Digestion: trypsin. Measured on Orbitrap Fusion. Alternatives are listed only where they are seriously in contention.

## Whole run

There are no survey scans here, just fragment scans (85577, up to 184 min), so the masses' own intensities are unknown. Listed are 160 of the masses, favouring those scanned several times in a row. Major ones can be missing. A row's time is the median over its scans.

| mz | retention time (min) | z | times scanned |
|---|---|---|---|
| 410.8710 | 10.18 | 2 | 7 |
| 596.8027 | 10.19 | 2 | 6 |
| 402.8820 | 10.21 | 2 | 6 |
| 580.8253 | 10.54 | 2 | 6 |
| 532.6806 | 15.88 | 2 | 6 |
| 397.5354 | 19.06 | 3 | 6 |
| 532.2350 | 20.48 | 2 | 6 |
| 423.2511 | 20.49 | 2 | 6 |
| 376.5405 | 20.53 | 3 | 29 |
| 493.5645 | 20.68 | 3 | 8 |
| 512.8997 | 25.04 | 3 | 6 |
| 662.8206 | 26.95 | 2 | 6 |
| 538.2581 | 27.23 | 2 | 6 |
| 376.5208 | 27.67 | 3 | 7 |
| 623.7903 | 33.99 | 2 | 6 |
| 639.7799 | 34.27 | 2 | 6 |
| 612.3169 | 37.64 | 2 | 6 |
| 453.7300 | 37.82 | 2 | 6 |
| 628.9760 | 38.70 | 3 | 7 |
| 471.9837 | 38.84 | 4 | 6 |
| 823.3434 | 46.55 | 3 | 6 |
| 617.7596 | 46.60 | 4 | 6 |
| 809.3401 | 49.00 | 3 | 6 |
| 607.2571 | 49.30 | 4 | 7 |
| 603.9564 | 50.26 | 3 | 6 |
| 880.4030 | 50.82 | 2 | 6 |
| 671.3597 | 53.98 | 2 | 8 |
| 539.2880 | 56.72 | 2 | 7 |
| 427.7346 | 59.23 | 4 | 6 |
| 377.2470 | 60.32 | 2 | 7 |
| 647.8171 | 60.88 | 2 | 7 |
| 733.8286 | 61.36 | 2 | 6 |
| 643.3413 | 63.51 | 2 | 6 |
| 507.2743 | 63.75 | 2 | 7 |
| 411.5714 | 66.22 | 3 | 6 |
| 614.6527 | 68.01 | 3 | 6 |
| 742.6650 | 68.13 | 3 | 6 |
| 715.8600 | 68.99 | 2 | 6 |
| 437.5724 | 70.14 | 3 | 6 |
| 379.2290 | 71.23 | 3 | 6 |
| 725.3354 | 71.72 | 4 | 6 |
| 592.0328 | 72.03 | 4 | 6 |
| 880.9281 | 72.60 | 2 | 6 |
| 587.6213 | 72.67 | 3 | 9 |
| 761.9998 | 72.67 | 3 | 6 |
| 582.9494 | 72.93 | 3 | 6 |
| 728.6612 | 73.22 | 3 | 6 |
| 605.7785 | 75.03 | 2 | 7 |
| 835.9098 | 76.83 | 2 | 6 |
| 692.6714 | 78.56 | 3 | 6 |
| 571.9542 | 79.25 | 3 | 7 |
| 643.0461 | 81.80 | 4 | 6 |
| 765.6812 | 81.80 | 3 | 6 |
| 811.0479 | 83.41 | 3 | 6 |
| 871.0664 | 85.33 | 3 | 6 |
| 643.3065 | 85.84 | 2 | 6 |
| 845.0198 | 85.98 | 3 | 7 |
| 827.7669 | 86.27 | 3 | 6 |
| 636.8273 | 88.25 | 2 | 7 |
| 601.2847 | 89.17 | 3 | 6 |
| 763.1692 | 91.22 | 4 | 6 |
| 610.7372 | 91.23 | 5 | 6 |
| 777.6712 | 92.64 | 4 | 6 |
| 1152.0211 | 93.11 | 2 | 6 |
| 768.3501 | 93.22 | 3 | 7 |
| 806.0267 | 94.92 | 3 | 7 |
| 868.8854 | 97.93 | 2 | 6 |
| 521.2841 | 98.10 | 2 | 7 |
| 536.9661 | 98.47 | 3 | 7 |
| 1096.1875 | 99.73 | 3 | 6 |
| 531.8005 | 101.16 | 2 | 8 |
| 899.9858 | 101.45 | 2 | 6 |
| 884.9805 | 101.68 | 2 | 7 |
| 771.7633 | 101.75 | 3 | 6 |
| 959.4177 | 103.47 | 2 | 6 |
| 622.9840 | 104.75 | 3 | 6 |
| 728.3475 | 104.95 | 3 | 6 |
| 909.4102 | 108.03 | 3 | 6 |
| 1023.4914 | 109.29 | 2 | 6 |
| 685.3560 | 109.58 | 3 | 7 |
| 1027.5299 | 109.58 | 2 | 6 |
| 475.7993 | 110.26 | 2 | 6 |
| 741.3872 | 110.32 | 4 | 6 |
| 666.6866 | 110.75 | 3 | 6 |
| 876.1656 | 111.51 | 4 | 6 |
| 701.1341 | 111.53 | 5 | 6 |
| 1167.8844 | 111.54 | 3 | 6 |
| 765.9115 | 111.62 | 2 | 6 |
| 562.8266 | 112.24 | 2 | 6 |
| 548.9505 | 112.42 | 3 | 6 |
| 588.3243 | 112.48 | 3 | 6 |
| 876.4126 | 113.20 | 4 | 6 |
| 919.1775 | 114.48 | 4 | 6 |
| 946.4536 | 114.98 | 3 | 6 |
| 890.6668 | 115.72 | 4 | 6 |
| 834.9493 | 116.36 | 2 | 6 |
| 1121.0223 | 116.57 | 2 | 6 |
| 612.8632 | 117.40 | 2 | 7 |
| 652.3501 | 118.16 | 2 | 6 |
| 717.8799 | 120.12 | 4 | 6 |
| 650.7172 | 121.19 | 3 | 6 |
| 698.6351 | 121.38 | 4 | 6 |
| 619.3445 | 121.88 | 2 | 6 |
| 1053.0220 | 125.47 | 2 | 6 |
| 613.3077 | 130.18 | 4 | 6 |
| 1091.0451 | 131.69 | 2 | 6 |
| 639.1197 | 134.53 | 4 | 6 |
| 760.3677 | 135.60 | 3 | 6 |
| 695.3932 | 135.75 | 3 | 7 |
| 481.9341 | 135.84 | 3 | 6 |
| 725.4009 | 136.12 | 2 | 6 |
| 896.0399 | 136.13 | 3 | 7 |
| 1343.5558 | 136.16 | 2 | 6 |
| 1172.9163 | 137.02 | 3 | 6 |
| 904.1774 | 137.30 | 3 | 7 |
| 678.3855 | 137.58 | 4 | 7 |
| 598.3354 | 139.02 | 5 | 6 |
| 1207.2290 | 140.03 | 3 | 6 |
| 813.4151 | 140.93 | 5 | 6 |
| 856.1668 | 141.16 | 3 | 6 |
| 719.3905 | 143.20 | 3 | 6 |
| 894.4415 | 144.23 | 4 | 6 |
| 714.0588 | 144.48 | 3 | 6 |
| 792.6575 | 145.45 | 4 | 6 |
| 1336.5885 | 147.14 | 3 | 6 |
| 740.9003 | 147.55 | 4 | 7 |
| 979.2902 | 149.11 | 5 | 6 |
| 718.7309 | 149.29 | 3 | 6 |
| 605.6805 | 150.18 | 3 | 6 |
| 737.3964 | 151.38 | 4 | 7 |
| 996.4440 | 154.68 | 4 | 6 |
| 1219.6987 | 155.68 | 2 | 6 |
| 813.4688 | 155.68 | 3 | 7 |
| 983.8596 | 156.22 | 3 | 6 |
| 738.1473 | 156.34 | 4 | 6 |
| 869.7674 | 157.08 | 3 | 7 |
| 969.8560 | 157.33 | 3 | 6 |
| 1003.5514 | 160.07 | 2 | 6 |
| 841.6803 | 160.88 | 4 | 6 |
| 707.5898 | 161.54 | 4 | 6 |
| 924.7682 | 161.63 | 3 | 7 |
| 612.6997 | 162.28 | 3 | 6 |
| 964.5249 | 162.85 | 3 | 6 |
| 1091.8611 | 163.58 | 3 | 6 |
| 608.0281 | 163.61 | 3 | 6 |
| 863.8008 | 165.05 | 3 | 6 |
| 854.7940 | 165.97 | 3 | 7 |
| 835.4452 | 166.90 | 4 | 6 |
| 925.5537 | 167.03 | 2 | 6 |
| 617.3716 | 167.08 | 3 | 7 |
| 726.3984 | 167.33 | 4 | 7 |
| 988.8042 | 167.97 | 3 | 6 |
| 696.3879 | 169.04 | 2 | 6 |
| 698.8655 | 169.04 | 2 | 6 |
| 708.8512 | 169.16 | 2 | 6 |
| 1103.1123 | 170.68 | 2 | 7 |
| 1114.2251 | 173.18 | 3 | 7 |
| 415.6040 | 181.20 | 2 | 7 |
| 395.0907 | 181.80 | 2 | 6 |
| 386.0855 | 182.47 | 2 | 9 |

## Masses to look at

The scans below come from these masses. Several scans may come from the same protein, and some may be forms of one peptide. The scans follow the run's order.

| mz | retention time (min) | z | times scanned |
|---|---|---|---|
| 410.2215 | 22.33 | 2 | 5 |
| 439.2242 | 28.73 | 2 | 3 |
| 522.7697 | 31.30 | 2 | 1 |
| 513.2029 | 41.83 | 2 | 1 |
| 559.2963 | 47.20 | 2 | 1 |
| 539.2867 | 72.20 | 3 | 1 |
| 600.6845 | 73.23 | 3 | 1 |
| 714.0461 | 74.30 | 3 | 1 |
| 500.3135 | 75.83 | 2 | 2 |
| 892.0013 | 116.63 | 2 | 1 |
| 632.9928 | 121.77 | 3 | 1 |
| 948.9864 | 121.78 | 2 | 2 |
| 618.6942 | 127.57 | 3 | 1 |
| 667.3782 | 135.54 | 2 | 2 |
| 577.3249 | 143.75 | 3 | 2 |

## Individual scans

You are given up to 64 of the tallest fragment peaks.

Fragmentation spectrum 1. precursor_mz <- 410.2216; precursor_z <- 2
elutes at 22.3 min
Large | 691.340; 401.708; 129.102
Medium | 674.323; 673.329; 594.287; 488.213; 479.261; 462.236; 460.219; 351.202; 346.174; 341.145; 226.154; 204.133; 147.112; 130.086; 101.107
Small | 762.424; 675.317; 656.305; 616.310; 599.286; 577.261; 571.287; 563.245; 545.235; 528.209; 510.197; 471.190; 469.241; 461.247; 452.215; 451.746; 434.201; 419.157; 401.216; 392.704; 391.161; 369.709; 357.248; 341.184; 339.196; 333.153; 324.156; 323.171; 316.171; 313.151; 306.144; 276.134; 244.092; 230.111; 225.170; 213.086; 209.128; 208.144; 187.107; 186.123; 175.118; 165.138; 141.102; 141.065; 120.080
Shortlist:
* KPDQFGK 99%
Labelled peaks: 147.112 y1, 204.133 y2, 351.202 y3, 479.261 y4, 594.287 y5, 691.340 y6, 346.174 y6^2, 226.154 b2, 341.184 b3, 469.241 b4, 616.310 b5, 673.329 b6, 129.102 y1-H2O, 130.086 y1-NH3, 186.123 y2-H2O, 187.107 y2-NH3, 461.247 y4-H2O, 462.236 y4-NH3, 577.261 y5-NH3, 208.144 b2-H2O, 209.128 b2-NH3, 323.171 b3-H2O, 324.156 b3-NH3, 452.215 b4-NH3, 599.286 b5-NH3, 656.305 b6-NH3, 101.107 a1, 401.216 p-H2O^2, 401.708 p-NH3^2, 213.086 int. PD, 244.092 int. DQ, 276.134 int. QF, 333.153 int. QFG, 341.145 int. PDQ, 391.161 int. DQF, 488.213 int. PDQF, 545.235 int. PDQFG, 120.080 immonium F

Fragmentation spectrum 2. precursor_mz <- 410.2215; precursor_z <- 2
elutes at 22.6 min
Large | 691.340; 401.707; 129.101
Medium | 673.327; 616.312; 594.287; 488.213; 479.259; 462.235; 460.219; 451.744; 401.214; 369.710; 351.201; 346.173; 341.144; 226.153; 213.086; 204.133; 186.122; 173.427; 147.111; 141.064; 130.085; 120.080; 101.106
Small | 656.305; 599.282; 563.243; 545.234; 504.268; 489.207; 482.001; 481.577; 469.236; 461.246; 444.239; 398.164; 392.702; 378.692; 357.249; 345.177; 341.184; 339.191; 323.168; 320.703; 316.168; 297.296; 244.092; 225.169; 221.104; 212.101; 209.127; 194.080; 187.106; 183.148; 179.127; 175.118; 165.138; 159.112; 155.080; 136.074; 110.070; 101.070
Same precursor as scan 1 and at about the same time. Recurring here: scan 1's b6, y1, y2, y3, y4, y5, y6 and y6^2.
Shortlist:
* KPDQFGK 99%
Labelled peaks: 147.111 y1, 204.133 y2, 351.201 y3, 479.259 y4, 594.287 y5, 691.340 y6, 346.173 y6^2, 226.153 b2, 341.184 b3, 469.236 b4, 616.312 b5, 673.327 b6, 129.101 y1-H2O, 130.085 y1-NH3, 186.122 y2-H2O, 187.106 y2-NH3, 461.246 y4-H2O, 462.235 y4-NH3, 209.127 b2-NH3, 323.168 b3-H2O, 599.282 b5-NH3, 656.305 b6-NH3, 101.106 a1, 401.214 p-H2O^2, 401.707 p-NH3^2, 213.086 int. PD, 244.092 int. DQ, 341.144 int. PDQ, 488.213 int. PDQF, 545.234 int. PDQFG, 101.070 immonium Q, 120.080 immonium F

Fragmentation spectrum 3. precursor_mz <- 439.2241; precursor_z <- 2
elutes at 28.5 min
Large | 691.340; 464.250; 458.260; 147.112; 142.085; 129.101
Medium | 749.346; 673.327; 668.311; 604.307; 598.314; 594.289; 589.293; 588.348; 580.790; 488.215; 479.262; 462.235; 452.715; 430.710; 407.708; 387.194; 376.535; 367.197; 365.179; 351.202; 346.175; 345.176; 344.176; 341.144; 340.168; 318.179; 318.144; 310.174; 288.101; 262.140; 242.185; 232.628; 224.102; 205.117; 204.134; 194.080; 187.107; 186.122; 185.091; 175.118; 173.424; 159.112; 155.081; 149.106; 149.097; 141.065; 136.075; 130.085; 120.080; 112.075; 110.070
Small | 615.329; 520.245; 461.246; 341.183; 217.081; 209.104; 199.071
Relative to scan 1, the neutral mass is about 58.00 Da heavier. Recurring here: scan 1's y1, y2, y3, y4, y5, y6 and y6^2.
Shortlist:
* K[+58.0055]PDQFGK 75%
Labelled peaks: 147.112 y1, 204.134 y2, 351.202 y3, 479.262 y4, 594.289 y5, 691.340 y6, 346.175 y6^2, 129.101 y1-H2O, 130.085 y1-NH3, 186.122 y2-H2O, 187.107 y2-NH3, 462.235 y4-NH3, 673.327 y6-H2O, 159.112 a1, 430.710 p-NH3^2, 341.144 int. PDQ, 488.215 int. PDQF, 120.080 immonium F

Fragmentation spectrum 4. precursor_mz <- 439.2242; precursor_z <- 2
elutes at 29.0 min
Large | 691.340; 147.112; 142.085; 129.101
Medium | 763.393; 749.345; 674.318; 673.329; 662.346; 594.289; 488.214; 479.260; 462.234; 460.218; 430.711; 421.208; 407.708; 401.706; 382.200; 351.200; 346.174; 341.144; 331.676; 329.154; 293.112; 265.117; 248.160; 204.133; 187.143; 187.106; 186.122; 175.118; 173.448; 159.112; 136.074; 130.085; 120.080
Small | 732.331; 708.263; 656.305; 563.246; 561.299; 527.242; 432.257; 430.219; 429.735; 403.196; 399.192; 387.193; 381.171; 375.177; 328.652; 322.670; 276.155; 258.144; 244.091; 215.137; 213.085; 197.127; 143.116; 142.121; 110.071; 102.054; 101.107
Compared with scan 1, the neutral mass is about 58.01 Da heavier. The peaks in common include scan 1's y1, y2, y3, y4, y5, y6 and y6^2. Moved by the same mass: scan 1's b3 to 399.192, b4 to 527.242, b5 to 674.318.
Shortlist:
* K[+58.0055]PDQFGK 75%
Labelled peaks: 147.112 y1, 204.133 y2, 351.200 y3, 479.260 y4, 594.289 y5, 691.340 y6, 346.174 y6^2, 399.192 b3, 527.242 b4, 674.318 b5, 129.101 y1-H2O, 130.085 y1-NH3, 186.122 y2-H2O, 187.106 y2-NH3, 462.234 y4-NH3, 673.329 y6-H2O, 381.171 b3-H2O, 656.305 b5-H2O, 328.652 b5-H2O^2, 329.154 b5-NH3^2, 159.112 a1, 430.219 p-H2O^2, 430.711 p-NH3^2, 213.085 int. PD, 244.091 int. DQ, 341.144 int. PDQ, 488.214 int. PDQF, 101.107 immonium K, 120.080 immonium F

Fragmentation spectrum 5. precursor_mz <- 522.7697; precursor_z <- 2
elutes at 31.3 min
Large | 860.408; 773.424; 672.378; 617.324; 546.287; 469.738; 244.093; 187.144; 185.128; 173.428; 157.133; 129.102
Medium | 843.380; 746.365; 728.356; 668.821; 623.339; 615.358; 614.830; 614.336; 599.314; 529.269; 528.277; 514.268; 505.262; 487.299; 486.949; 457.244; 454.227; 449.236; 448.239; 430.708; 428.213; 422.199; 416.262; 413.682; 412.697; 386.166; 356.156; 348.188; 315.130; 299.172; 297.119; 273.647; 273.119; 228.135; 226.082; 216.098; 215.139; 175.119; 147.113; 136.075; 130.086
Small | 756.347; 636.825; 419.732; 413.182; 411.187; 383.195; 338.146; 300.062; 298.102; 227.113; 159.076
Shortlist:
* ALNEAPTNSK 99%
Labelled peaks: 147.113 y1, 348.188 y3, 449.236 y4, 546.287 y5, 273.647 y5^2, 617.324 y6, 746.365 y7, 860.408 y8, 430.708 y8^2, 185.128 b2, 299.172 b3, 428.213 b4, 129.102 y1-H2O, 130.086 y1-NH3, 528.277 y5-H2O, 599.314 y6-H2O, 728.356 y7-H2O, 843.380 y8-NH3, 422.199 y8-NH3^2, 411.187 b4-NH3, 157.133 a2, 216.098 int. TN, 226.082 int. NE-H2O, 228.135 int. LN, 244.093 int. NE, 297.119 int. NEA-H2O, 315.130 int. NEA
Looks chimeric with: GGGTTGQAGAIR [z=2] - 175.119 y1, 273.119 b4, 416.262 y4, 487.299 y5, 615.358 y6, 672.378 y7, 773.424 y8

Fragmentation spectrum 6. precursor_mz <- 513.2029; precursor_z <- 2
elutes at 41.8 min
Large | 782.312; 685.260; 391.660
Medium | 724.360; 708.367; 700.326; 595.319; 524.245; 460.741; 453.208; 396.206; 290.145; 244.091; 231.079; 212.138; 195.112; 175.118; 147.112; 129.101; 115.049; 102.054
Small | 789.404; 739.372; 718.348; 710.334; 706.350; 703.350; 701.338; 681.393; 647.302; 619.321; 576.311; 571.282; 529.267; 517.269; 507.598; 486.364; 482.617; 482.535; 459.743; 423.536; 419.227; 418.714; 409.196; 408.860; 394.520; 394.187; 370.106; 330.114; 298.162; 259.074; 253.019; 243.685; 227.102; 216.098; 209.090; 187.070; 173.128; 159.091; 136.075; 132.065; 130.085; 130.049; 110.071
Shortlist:
* GGEPC[+58.0055]AYDR 90%
Labelled peaks: 175.118 y1, 290.145 y2, 453.208 y3, 524.245 y4, 685.260 y5, 782.312 y6, 391.660 y6^2, 115.049 b2, 244.091 b3, 216.098 a3, 187.070 int. GE, 209.090 int. EP-H2O, 227.102 int. EP, 231.079 int. PC[+58.0055]-CO, 259.074 int. PC[+58.0055], 102.054 immonium E, 136.075 immonium Y

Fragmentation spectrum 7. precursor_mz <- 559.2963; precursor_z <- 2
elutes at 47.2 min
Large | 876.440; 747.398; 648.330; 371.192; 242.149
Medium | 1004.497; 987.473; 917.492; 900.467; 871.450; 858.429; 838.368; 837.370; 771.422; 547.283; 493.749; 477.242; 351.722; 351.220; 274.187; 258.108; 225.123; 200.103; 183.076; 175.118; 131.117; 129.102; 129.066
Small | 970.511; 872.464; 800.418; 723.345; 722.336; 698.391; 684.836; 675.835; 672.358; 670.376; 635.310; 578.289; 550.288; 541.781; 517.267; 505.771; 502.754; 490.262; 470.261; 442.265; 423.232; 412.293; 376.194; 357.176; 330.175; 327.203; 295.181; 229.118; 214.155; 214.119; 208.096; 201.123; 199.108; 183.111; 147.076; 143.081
Shortlist:
* IQEVTGSEVR 99%
Labelled peaks: 175.118 y1, 274.187 y2, 490.262 y4, 547.283 y5, 648.330 y6, 747.398 y7, 876.440 y8, 1004.497 y9, 502.754 y9^2, 242.149 b2, 371.192 b3, 470.261 b4, 858.429 y8-H2O, 987.473 y9-NH3, 493.749 y9-H2O^2, 225.123 b2-NH3, 214.155 a2, 442.265 a4, 550.288 p-H2O^2, 183.111 int. VT-H2O, 201.123 int. VT, 229.118 int. EV, 258.108 int. QE, 357.176 int. QEV

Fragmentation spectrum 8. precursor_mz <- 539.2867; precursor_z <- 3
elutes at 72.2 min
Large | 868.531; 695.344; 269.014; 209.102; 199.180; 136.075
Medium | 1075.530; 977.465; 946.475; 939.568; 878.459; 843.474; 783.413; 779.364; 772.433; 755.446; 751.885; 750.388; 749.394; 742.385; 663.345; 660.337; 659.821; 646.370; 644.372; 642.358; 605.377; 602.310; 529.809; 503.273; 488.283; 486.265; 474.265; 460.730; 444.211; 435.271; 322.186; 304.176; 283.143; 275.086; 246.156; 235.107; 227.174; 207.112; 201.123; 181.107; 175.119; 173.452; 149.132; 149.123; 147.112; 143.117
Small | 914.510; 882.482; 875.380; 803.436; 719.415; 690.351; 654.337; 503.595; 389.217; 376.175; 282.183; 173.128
Shortlist:
* LIADKEYGYM[+15.9949]VAVK 85%
Labelled peaks: 147.112 y1, 783.413 y7, 946.475 y8, 1075.530 y9, 602.310 y10^2, 659.821 y11^2, 695.344 y12^2, 751.885 y13^2, 227.174 b2, 719.415 y7-CH4SO, 882.482 y8-CH4SO, 663.345 y12-CH4SO^2, 199.180 a2, 444.211 int. ADKE, 136.075 immonium Y

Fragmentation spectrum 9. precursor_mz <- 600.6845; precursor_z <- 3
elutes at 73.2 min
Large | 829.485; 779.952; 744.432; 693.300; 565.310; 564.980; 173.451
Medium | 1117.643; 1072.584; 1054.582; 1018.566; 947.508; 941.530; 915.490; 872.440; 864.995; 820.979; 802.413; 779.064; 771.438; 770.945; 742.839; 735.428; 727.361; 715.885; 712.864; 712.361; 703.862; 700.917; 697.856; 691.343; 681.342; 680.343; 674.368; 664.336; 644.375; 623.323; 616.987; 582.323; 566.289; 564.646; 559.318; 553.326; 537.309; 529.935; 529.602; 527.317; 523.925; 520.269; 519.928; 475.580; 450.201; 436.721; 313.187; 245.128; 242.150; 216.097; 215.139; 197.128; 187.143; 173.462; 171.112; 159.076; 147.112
Shortlist:
* AAVASIGLVAKKPDQFGK 99%
Labelled peaks: 147.112 y1, 691.343 y6, 1018.566 y9, 1117.643 y10, 559.318 y10^2, 644.375 y12^2, 700.917 y13^2, 744.432 y14^2, 779.952 y15^2, 829.485 y16^2, 553.326 y16^3, 864.995 y17^2, 242.150 b3, 313.187 b4, 802.413 y7-NH3, 735.428 y14-H2O^2, 770.945 y15-H2O^2, 771.438 y15-NH3^2, 820.979 y16-NH3^2

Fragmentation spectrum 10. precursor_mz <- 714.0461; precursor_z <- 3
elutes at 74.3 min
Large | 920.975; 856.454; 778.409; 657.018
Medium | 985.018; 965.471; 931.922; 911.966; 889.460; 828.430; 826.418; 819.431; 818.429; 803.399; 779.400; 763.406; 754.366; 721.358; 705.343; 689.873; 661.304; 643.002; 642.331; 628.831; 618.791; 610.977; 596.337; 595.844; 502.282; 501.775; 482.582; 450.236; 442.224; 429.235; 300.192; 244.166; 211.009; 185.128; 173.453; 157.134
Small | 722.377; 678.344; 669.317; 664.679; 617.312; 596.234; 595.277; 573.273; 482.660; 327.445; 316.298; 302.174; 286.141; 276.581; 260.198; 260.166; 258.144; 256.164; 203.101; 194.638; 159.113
Shortlist: unassigned

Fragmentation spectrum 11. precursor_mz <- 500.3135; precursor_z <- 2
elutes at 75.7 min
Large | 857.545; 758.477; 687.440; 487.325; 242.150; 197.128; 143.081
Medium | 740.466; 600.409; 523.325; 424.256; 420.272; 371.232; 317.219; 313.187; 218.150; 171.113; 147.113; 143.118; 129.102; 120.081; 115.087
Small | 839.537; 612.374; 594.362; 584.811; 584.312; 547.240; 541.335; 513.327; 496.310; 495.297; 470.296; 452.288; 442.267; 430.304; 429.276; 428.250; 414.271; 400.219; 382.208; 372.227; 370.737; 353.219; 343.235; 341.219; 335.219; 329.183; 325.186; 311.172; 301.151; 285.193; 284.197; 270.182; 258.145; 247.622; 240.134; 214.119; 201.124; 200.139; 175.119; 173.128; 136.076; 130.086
Against scan 9, this peptide measures about 800.42 Da lighter. The peaks in common include that scan's b3, b4 and y1. Moved by the same mass, divided by the ion's charge: that scan's y9 to 218.150 (y2 here), y10 to 317.219 (y3 here), y16^2 to 429.276 (y9^2 here).
Shortlist:
* AAVASIGLVAK 99%
Labelled peaks: 147.113 y1, 218.150 y2, 317.219 y3, 430.304 y4, 487.325 y5, 600.409 y6, 687.440 y7, 758.477 y8, 857.545 y9, 429.276 y9^2, 143.081 b2, 242.150 b3, 313.187 b4, 400.219 b5, 129.102 y1-H2O, 130.086 y1-NH3, 200.139 y2-H2O, 201.124 y2-NH3, 470.296 y5-NH3, 335.219 y7-H2O^2, 740.466 y8-H2O, 370.737 y8-H2O^2, 371.232 y8-NH3^2, 839.537 y9-H2O, 420.272 y9-H2O^2, 382.208 b5-H2O, 495.297 b6-H2O, 115.087 a2, 285.193 a4, 372.227 a5, 143.118 int. AV-CO, 171.113 int. AV, 240.134 int. VAS-H2O, 258.145 int. VAS, 270.182 int. GLV, 284.197 int. IGL, 329.183 int. AVAS, 341.219 int. GLVA

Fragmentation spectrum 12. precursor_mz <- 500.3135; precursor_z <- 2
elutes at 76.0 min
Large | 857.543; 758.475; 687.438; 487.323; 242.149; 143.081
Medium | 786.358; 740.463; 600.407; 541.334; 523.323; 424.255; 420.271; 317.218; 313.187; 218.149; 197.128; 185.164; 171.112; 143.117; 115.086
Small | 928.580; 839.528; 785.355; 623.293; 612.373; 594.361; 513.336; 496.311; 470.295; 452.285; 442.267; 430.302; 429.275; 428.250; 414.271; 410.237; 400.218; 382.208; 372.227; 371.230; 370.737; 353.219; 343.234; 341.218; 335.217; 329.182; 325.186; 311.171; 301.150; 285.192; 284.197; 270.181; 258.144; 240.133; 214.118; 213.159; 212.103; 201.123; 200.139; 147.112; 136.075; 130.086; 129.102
The same precursor as scan 11 and at about the same time. Shared peaks include that scan's y3, y4, y5, y6, y7, y8, y9 and y9^2.
Shortlist:
* AAVASIGLVAK 99%
Labelled peaks: 147.112 y1, 218.149 y2, 317.218 y3, 430.302 y4, 487.323 y5, 600.407 y6, 687.438 y7, 758.475 y8, 857.543 y9, 429.275 y9^2, 928.580 y10, 143.081 b2, 242.149 b3, 313.187 b4, 400.218 b5, 129.102 y1-H2O, 130.086 y1-NH3, 200.139 y2-H2O, 201.123 y2-NH3, 470.295 y5-NH3, 335.217 y7-H2O^2, 740.463 y8-H2O, 370.737 y8-H2O^2, 371.230 y8-NH3^2, 839.528 y9-H2O, 420.271 y9-H2O^2, 382.208 b5-H2O, 115.086 a2, 285.192 a4, 143.117 int. AV-CO, 171.112 int. AV, 185.164 int. LV-CO, 213.159 int. LV, 240.133 int. VAS-H2O, 258.144 int. VAS, 270.181 int. GLV, 284.197 int. IGL, 329.182 int. AVAS, 341.218 int. GLVA

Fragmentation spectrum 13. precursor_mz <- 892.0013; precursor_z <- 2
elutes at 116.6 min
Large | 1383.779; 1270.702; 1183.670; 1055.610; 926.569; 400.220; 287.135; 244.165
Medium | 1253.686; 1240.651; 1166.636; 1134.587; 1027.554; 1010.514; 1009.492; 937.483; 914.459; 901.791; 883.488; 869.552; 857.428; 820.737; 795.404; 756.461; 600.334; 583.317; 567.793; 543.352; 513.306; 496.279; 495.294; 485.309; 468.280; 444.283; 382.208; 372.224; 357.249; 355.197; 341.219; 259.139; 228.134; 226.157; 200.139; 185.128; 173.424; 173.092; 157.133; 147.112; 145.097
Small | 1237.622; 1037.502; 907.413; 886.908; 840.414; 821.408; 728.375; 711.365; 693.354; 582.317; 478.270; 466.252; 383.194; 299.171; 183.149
Shortlist:
* TANLLSQEGLNVVSLPK 99%
Labelled peaks: 147.112 y1, 244.165 y2, 357.249 y3, 444.283 y4, 543.352 y5, 756.461 y7, 869.552 y8, 926.569 y9, 1055.610 y10, 1183.670 y11, 1270.702 y12, 1383.779 y13, 173.092 b2, 287.135 b3, 400.220 b4, 513.306 b5, 600.334 b6, 857.428 b8, 914.459 b9, 1027.554 b10, 1240.651 b12, 226.157 y2-H2O, 1166.636 y11-NH3, 1253.686 y12-NH3, 382.208 b4-H2O, 383.194 b4-NH3, 495.294 b5-H2O, 496.279 b5-NH3, 582.317 b6-H2O, 583.317 b6-NH3, 711.365 b7-NH3, 840.414 b8-NH3, 1010.514 b10-NH3, 145.097 a2, 259.139 a3, 372.224 a4, 485.309 a5, 883.488 p-NH3^2, 200.139 int. NL-CO, 228.134 int. NL, 299.171 int. ANL, 341.219 int. NLL

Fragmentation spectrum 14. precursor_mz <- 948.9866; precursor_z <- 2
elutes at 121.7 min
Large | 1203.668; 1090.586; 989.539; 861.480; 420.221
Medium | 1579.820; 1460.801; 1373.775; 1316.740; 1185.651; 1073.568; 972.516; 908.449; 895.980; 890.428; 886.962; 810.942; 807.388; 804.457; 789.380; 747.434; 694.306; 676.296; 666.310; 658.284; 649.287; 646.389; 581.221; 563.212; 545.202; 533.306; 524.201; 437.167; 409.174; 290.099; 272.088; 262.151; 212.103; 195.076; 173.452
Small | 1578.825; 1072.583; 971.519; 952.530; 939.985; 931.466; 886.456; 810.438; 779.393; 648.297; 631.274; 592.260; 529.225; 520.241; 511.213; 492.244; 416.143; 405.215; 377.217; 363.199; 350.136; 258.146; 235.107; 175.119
Shortlist:
* SSDFSGILTQGGTILGTSR 99%
Labelled peaks: 175.119 y1, 262.151 y2, 363.199 y3, 420.221 y4, 533.306 y5, 646.389 y6, 747.434 y7, 804.457 y8, 861.480 y9, 989.539 y10, 1090.586 y11, 1203.668 y12, 1373.775 y14, 1460.801 y15, 290.099 b3, 437.167 b4, 524.201 b5, 581.221 b6, 694.306 b7, 807.388 b8, 971.519 y10-H2O, 972.516 y10-NH3, 1072.583 y11-H2O, 1073.568 y11-NH3, 1185.651 y12-H2O, 272.088 b3-H2O, 563.212 b6-H2O, 676.296 b7-H2O, 789.380 b8-H2O, 890.428 b9-H2O, 409.174 a4, 666.310 a7, 779.393 a8, 939.985 p-H2O^2, 235.107 int. FS, 258.146 int. SGI, 350.136 int. SDF, 405.215 int. FSGI

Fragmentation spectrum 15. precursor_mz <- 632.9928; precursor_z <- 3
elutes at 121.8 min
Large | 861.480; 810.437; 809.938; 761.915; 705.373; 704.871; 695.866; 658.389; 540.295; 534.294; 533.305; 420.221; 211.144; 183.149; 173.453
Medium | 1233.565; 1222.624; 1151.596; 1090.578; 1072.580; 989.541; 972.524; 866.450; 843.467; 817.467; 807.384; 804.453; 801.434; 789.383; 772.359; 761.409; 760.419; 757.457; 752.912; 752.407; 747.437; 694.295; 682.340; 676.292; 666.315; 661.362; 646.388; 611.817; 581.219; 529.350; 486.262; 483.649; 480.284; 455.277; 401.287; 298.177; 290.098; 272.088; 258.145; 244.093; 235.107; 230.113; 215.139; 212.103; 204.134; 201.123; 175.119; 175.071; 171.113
Same neutral mass as scan 14, at another charge and at about the same time. Shared peaks include that scan's y4, y5, y6, y7, y8, y9, y10 and y11.
Shortlist:
* SSDFSGILTQGGTILGTSR 99%
Labelled peaks: 175.119 y1, 420.221 y4, 533.305 y5, 646.388 y6, 747.437 y7, 804.453 y8, 861.480 y9, 989.541 y10, 1090.578 y11, 175.071 b2, 290.098 b3, 581.219 b6, 694.295 b7, 807.384 b8, 843.467 y9-H2O, 486.262 y10-H2O^2, 1072.580 y11-H2O, 272.088 b3-H2O, 676.292 b7-H2O, 789.383 b8-H2O, 1233.565 b13-H2O, 258.145 int. SGI

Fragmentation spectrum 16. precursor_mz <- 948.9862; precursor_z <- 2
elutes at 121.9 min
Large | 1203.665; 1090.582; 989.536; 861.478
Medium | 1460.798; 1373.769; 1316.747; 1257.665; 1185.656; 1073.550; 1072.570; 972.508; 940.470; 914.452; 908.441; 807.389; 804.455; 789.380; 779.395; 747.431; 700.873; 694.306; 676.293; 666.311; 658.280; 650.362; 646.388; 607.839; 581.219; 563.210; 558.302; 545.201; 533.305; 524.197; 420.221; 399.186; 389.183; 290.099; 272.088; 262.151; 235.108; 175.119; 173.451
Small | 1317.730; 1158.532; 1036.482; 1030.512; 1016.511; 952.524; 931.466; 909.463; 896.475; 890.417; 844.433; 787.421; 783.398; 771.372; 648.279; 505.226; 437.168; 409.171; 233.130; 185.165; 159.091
The same precursor as scan 14 and at about the same time. Recurring here: that scan's y7, y8, y9, y10, y11, y12, y14 and y15.
Shortlist:
* SSDFSGILTQGGTILGTSR 99%
Labelled peaks: 175.119 y1, 262.151 y2, 420.221 y4, 533.305 y5, 646.388 y6, 747.431 y7, 804.455 y8, 861.478 y9, 989.536 y10, 1090.582 y11, 1203.665 y12, 1316.747 y13, 1373.769 y14, 1460.798 y15, 290.099 b3, 437.168 b4, 524.197 b5, 581.219 b6, 694.306 b7, 807.389 b8, 908.441 b9, 1036.482 b10, 787.421 y8-NH3, 972.508 y10-NH3, 1072.570 y11-H2O, 1073.550 y11-NH3, 1185.656 y12-H2O, 650.362 y13-NH3^2, 896.475 y18-H2O^2, 272.088 b3-H2O, 563.210 b6-H2O, 676.293 b7-H2O, 789.380 b8-H2O, 890.417 b9-H2O, 409.171 a4, 666.311 a7, 779.395 a8, 940.470 p-NH3^2, 235.108 int. FS

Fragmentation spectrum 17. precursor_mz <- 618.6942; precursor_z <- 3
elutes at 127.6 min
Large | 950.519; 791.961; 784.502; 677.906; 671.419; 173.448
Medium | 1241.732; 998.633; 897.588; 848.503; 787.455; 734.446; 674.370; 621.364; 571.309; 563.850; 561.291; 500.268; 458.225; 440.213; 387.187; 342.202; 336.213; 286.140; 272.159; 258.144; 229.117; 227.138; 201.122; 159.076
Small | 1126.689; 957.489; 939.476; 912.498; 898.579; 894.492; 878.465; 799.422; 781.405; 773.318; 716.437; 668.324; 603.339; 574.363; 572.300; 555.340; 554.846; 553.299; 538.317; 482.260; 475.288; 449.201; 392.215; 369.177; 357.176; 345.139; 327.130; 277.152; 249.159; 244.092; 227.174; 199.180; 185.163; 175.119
Shortlist:
* SALDIIDQTLLPGTIKR 99%
Labelled peaks: 175.119 y1, 574.363 y5, 671.419 y6, 336.213 y6^2, 784.502 y7, 897.588 y8, 998.633 y9, 1126.689 y10, 563.850 y10^2, 621.364 y11^2, 677.906 y12^2, 734.446 y13^2, 791.961 y14^2, 848.503 y15^2, 159.076 b2, 272.159 b3, 387.187 b4, 500.268 b5, 957.489 b9, 554.846 y10-H2O^2, 555.340 y10-NH3^2, 369.177 b4-H2O, 482.260 b5-H2O, 939.476 b9-H2O, 199.180 int. II-CO, 201.122 int. LD-CO, 227.174 int. II, 229.117 int. LD, 244.092 int. DQ, 327.130 int. DQT-H2O, 342.202 int. LDI, 345.139 int. DQT, 357.176 int. IDQ, 458.225 int. IDQT

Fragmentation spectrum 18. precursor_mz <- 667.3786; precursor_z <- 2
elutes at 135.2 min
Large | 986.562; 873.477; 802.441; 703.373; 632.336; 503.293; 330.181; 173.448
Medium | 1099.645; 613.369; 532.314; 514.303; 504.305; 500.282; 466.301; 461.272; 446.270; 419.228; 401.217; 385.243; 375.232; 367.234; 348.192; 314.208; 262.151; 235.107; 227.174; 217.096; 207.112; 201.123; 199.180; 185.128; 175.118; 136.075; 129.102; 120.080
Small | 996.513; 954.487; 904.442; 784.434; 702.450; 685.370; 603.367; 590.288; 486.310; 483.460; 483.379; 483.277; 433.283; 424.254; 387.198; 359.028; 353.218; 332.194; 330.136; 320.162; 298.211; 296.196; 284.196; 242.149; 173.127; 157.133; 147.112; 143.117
Shortlist:
* FSILAVAEGAISR 99%
Labelled peaks: 175.118 y1, 262.151 y2, 375.232 y3, 446.270 y4, 503.293 y5, 632.336 y6, 703.373 y7, 802.441 y8, 873.477 y9, 986.562 y10, 1099.645 y11, 235.107 b2, 348.192 b3, 461.272 b4, 532.314 b5, 784.434 y8-H2O, 217.096 b2-H2O, 330.181 b3-H2O, 514.303 b5-H2O, 613.369 b6-H2O, 207.112 a2, 433.283 a4, 157.133 int. LA-CO, 173.127 int. SI-CO, 185.128 int. LA, 199.180 int. IL-CO, 201.123 int. SI, 227.174 int. IL, 242.149 int. AVA, 284.196 int. LAV, 296.196 int. SIL-H2O, 298.211 int. ILA, 314.208 int. SIL, 385.243 int. SILA, 120.080 immonium F

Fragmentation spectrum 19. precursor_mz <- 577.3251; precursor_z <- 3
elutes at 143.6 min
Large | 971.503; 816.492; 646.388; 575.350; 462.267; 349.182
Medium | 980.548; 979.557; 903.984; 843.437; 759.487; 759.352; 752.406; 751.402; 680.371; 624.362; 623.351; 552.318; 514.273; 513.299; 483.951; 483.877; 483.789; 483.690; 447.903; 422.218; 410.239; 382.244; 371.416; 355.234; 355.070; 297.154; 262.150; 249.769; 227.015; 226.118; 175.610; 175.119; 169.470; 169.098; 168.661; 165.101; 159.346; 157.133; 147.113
Shortlist:
* GAPAIGAAAAYGIALLSSR 99%
Labelled peaks: 175.119 y1, 262.150 y2, 349.182 y3, 462.267 y4, 575.350 y5, 646.388 y6, 816.492 y8, 979.557 y9, 226.118 b3, 297.154 b4, 410.239 b5, 680.371 b9, 751.402 b10, 971.503 b12, 552.318 y11-H2O^2, 623.351 y13-H2O^2, 382.244 a5, 169.098 int. AP, 355.234 int. GIAL

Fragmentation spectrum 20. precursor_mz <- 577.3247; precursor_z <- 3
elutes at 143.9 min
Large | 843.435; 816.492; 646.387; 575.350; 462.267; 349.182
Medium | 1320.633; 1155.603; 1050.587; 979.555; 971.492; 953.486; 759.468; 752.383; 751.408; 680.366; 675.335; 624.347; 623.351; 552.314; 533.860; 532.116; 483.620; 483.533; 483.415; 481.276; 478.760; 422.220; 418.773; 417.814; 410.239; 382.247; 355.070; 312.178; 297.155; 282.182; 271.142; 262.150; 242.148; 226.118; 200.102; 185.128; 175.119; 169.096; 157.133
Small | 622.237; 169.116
The same precursor as scan 19 and at about the same time. Shared peaks include that scan's y1, y2, y3, y4, y5, y6, y8 and y9.
Shortlist:
* GAPAIGAAAAYGIALLSSR 99%
Labelled peaks: 175.119 y1, 262.150 y2, 349.182 y3, 462.267 y4, 575.350 y5, 646.387 y6, 759.468 y7, 816.492 y8, 979.555 y9, 1050.587 y10, 226.118 b3, 297.155 b4, 410.239 b5, 680.366 b9, 751.408 b10, 971.492 b12, 1155.603 b14, 481.276 y9-H2O^2, 552.314 y11-H2O^2, 623.351 y13-H2O^2, 953.486 b12-H2O, 382.247 a5, 157.133 int. AI-CO, 169.096 int. AP, 185.128 int. AI, 200.102 int. GAA, 242.148 int. AIG, 282.182 int. PAI

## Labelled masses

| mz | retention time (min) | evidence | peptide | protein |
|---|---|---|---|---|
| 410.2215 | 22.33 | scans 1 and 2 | KPDQFGK | V-type ATP synthase subunit K (A0A3E2VC19) |
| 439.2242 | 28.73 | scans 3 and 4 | K[+58.0055]PDQFGK (uncertain) | V-type ATP synthase subunit K (A0A3E2VC19), if the peptide is right |
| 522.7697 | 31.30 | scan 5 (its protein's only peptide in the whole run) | ALNEAPTNSK | Extracellular solute-binding protein (A0AA41FG65) (rests on one peptide) |
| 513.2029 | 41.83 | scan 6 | GGEPC[+58.0055]AYDR | pfkA |
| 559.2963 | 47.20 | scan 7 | IQEVTGSEVR | pfkA |
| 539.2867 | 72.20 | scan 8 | LIADKEYGYM[+15.9949]VAVK | pfkA |
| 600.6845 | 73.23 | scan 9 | AAVASIGLVAKKPDQFGK | V-type ATP synthase subunit K (A0A3E2VC19) |
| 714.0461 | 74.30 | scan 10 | no label | - |
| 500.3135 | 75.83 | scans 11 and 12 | AAVASIGLVAK | V-type ATP synthase subunit K (A0A3E2VC19) |
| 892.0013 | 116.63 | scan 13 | TANLLSQEGLNVVSLPK | a variant or close relative of pfkA |
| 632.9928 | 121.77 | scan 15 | SSDFSGILTQGGTILGTSR | pfkA |
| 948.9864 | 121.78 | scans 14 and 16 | SSDFSGILTQGGTILGTSR | pfkA |
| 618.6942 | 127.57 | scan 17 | SALDIIDQTLLPGTIKR | mtnA |
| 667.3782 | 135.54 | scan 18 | FSILAVAEGAISR | pfkA |
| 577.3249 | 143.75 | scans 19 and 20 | GAPAIGAAAAYGIALLSSR | mtnA |

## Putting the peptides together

- Scans 1, 2, 9, 11 and 12: 3 peptides of V-type ATP synthase subunit K (ABID13_002464, A0A3E2VC19, Enterocloster citroniae). These scans cover residues 112-129 of its 160 residues. Scans 3 and 4 may belong here too.
- Scans 6, 7, 8, 13, 14, 15, 16 and 18: 6 peptides of ATP-dependent 6-phosphofructokinase (pfkA, A0ABV1DEM3, Enterocloster hominis) or of its close relatives.
- Scans 17, 19 and 20: 2 peptides of Methylthioribose-1-phosphate isomerase (mtnA, A0A3E2V564, Enterocloster citroniae). These scans cover residues 20-36 and 56-74 of its 366 residues.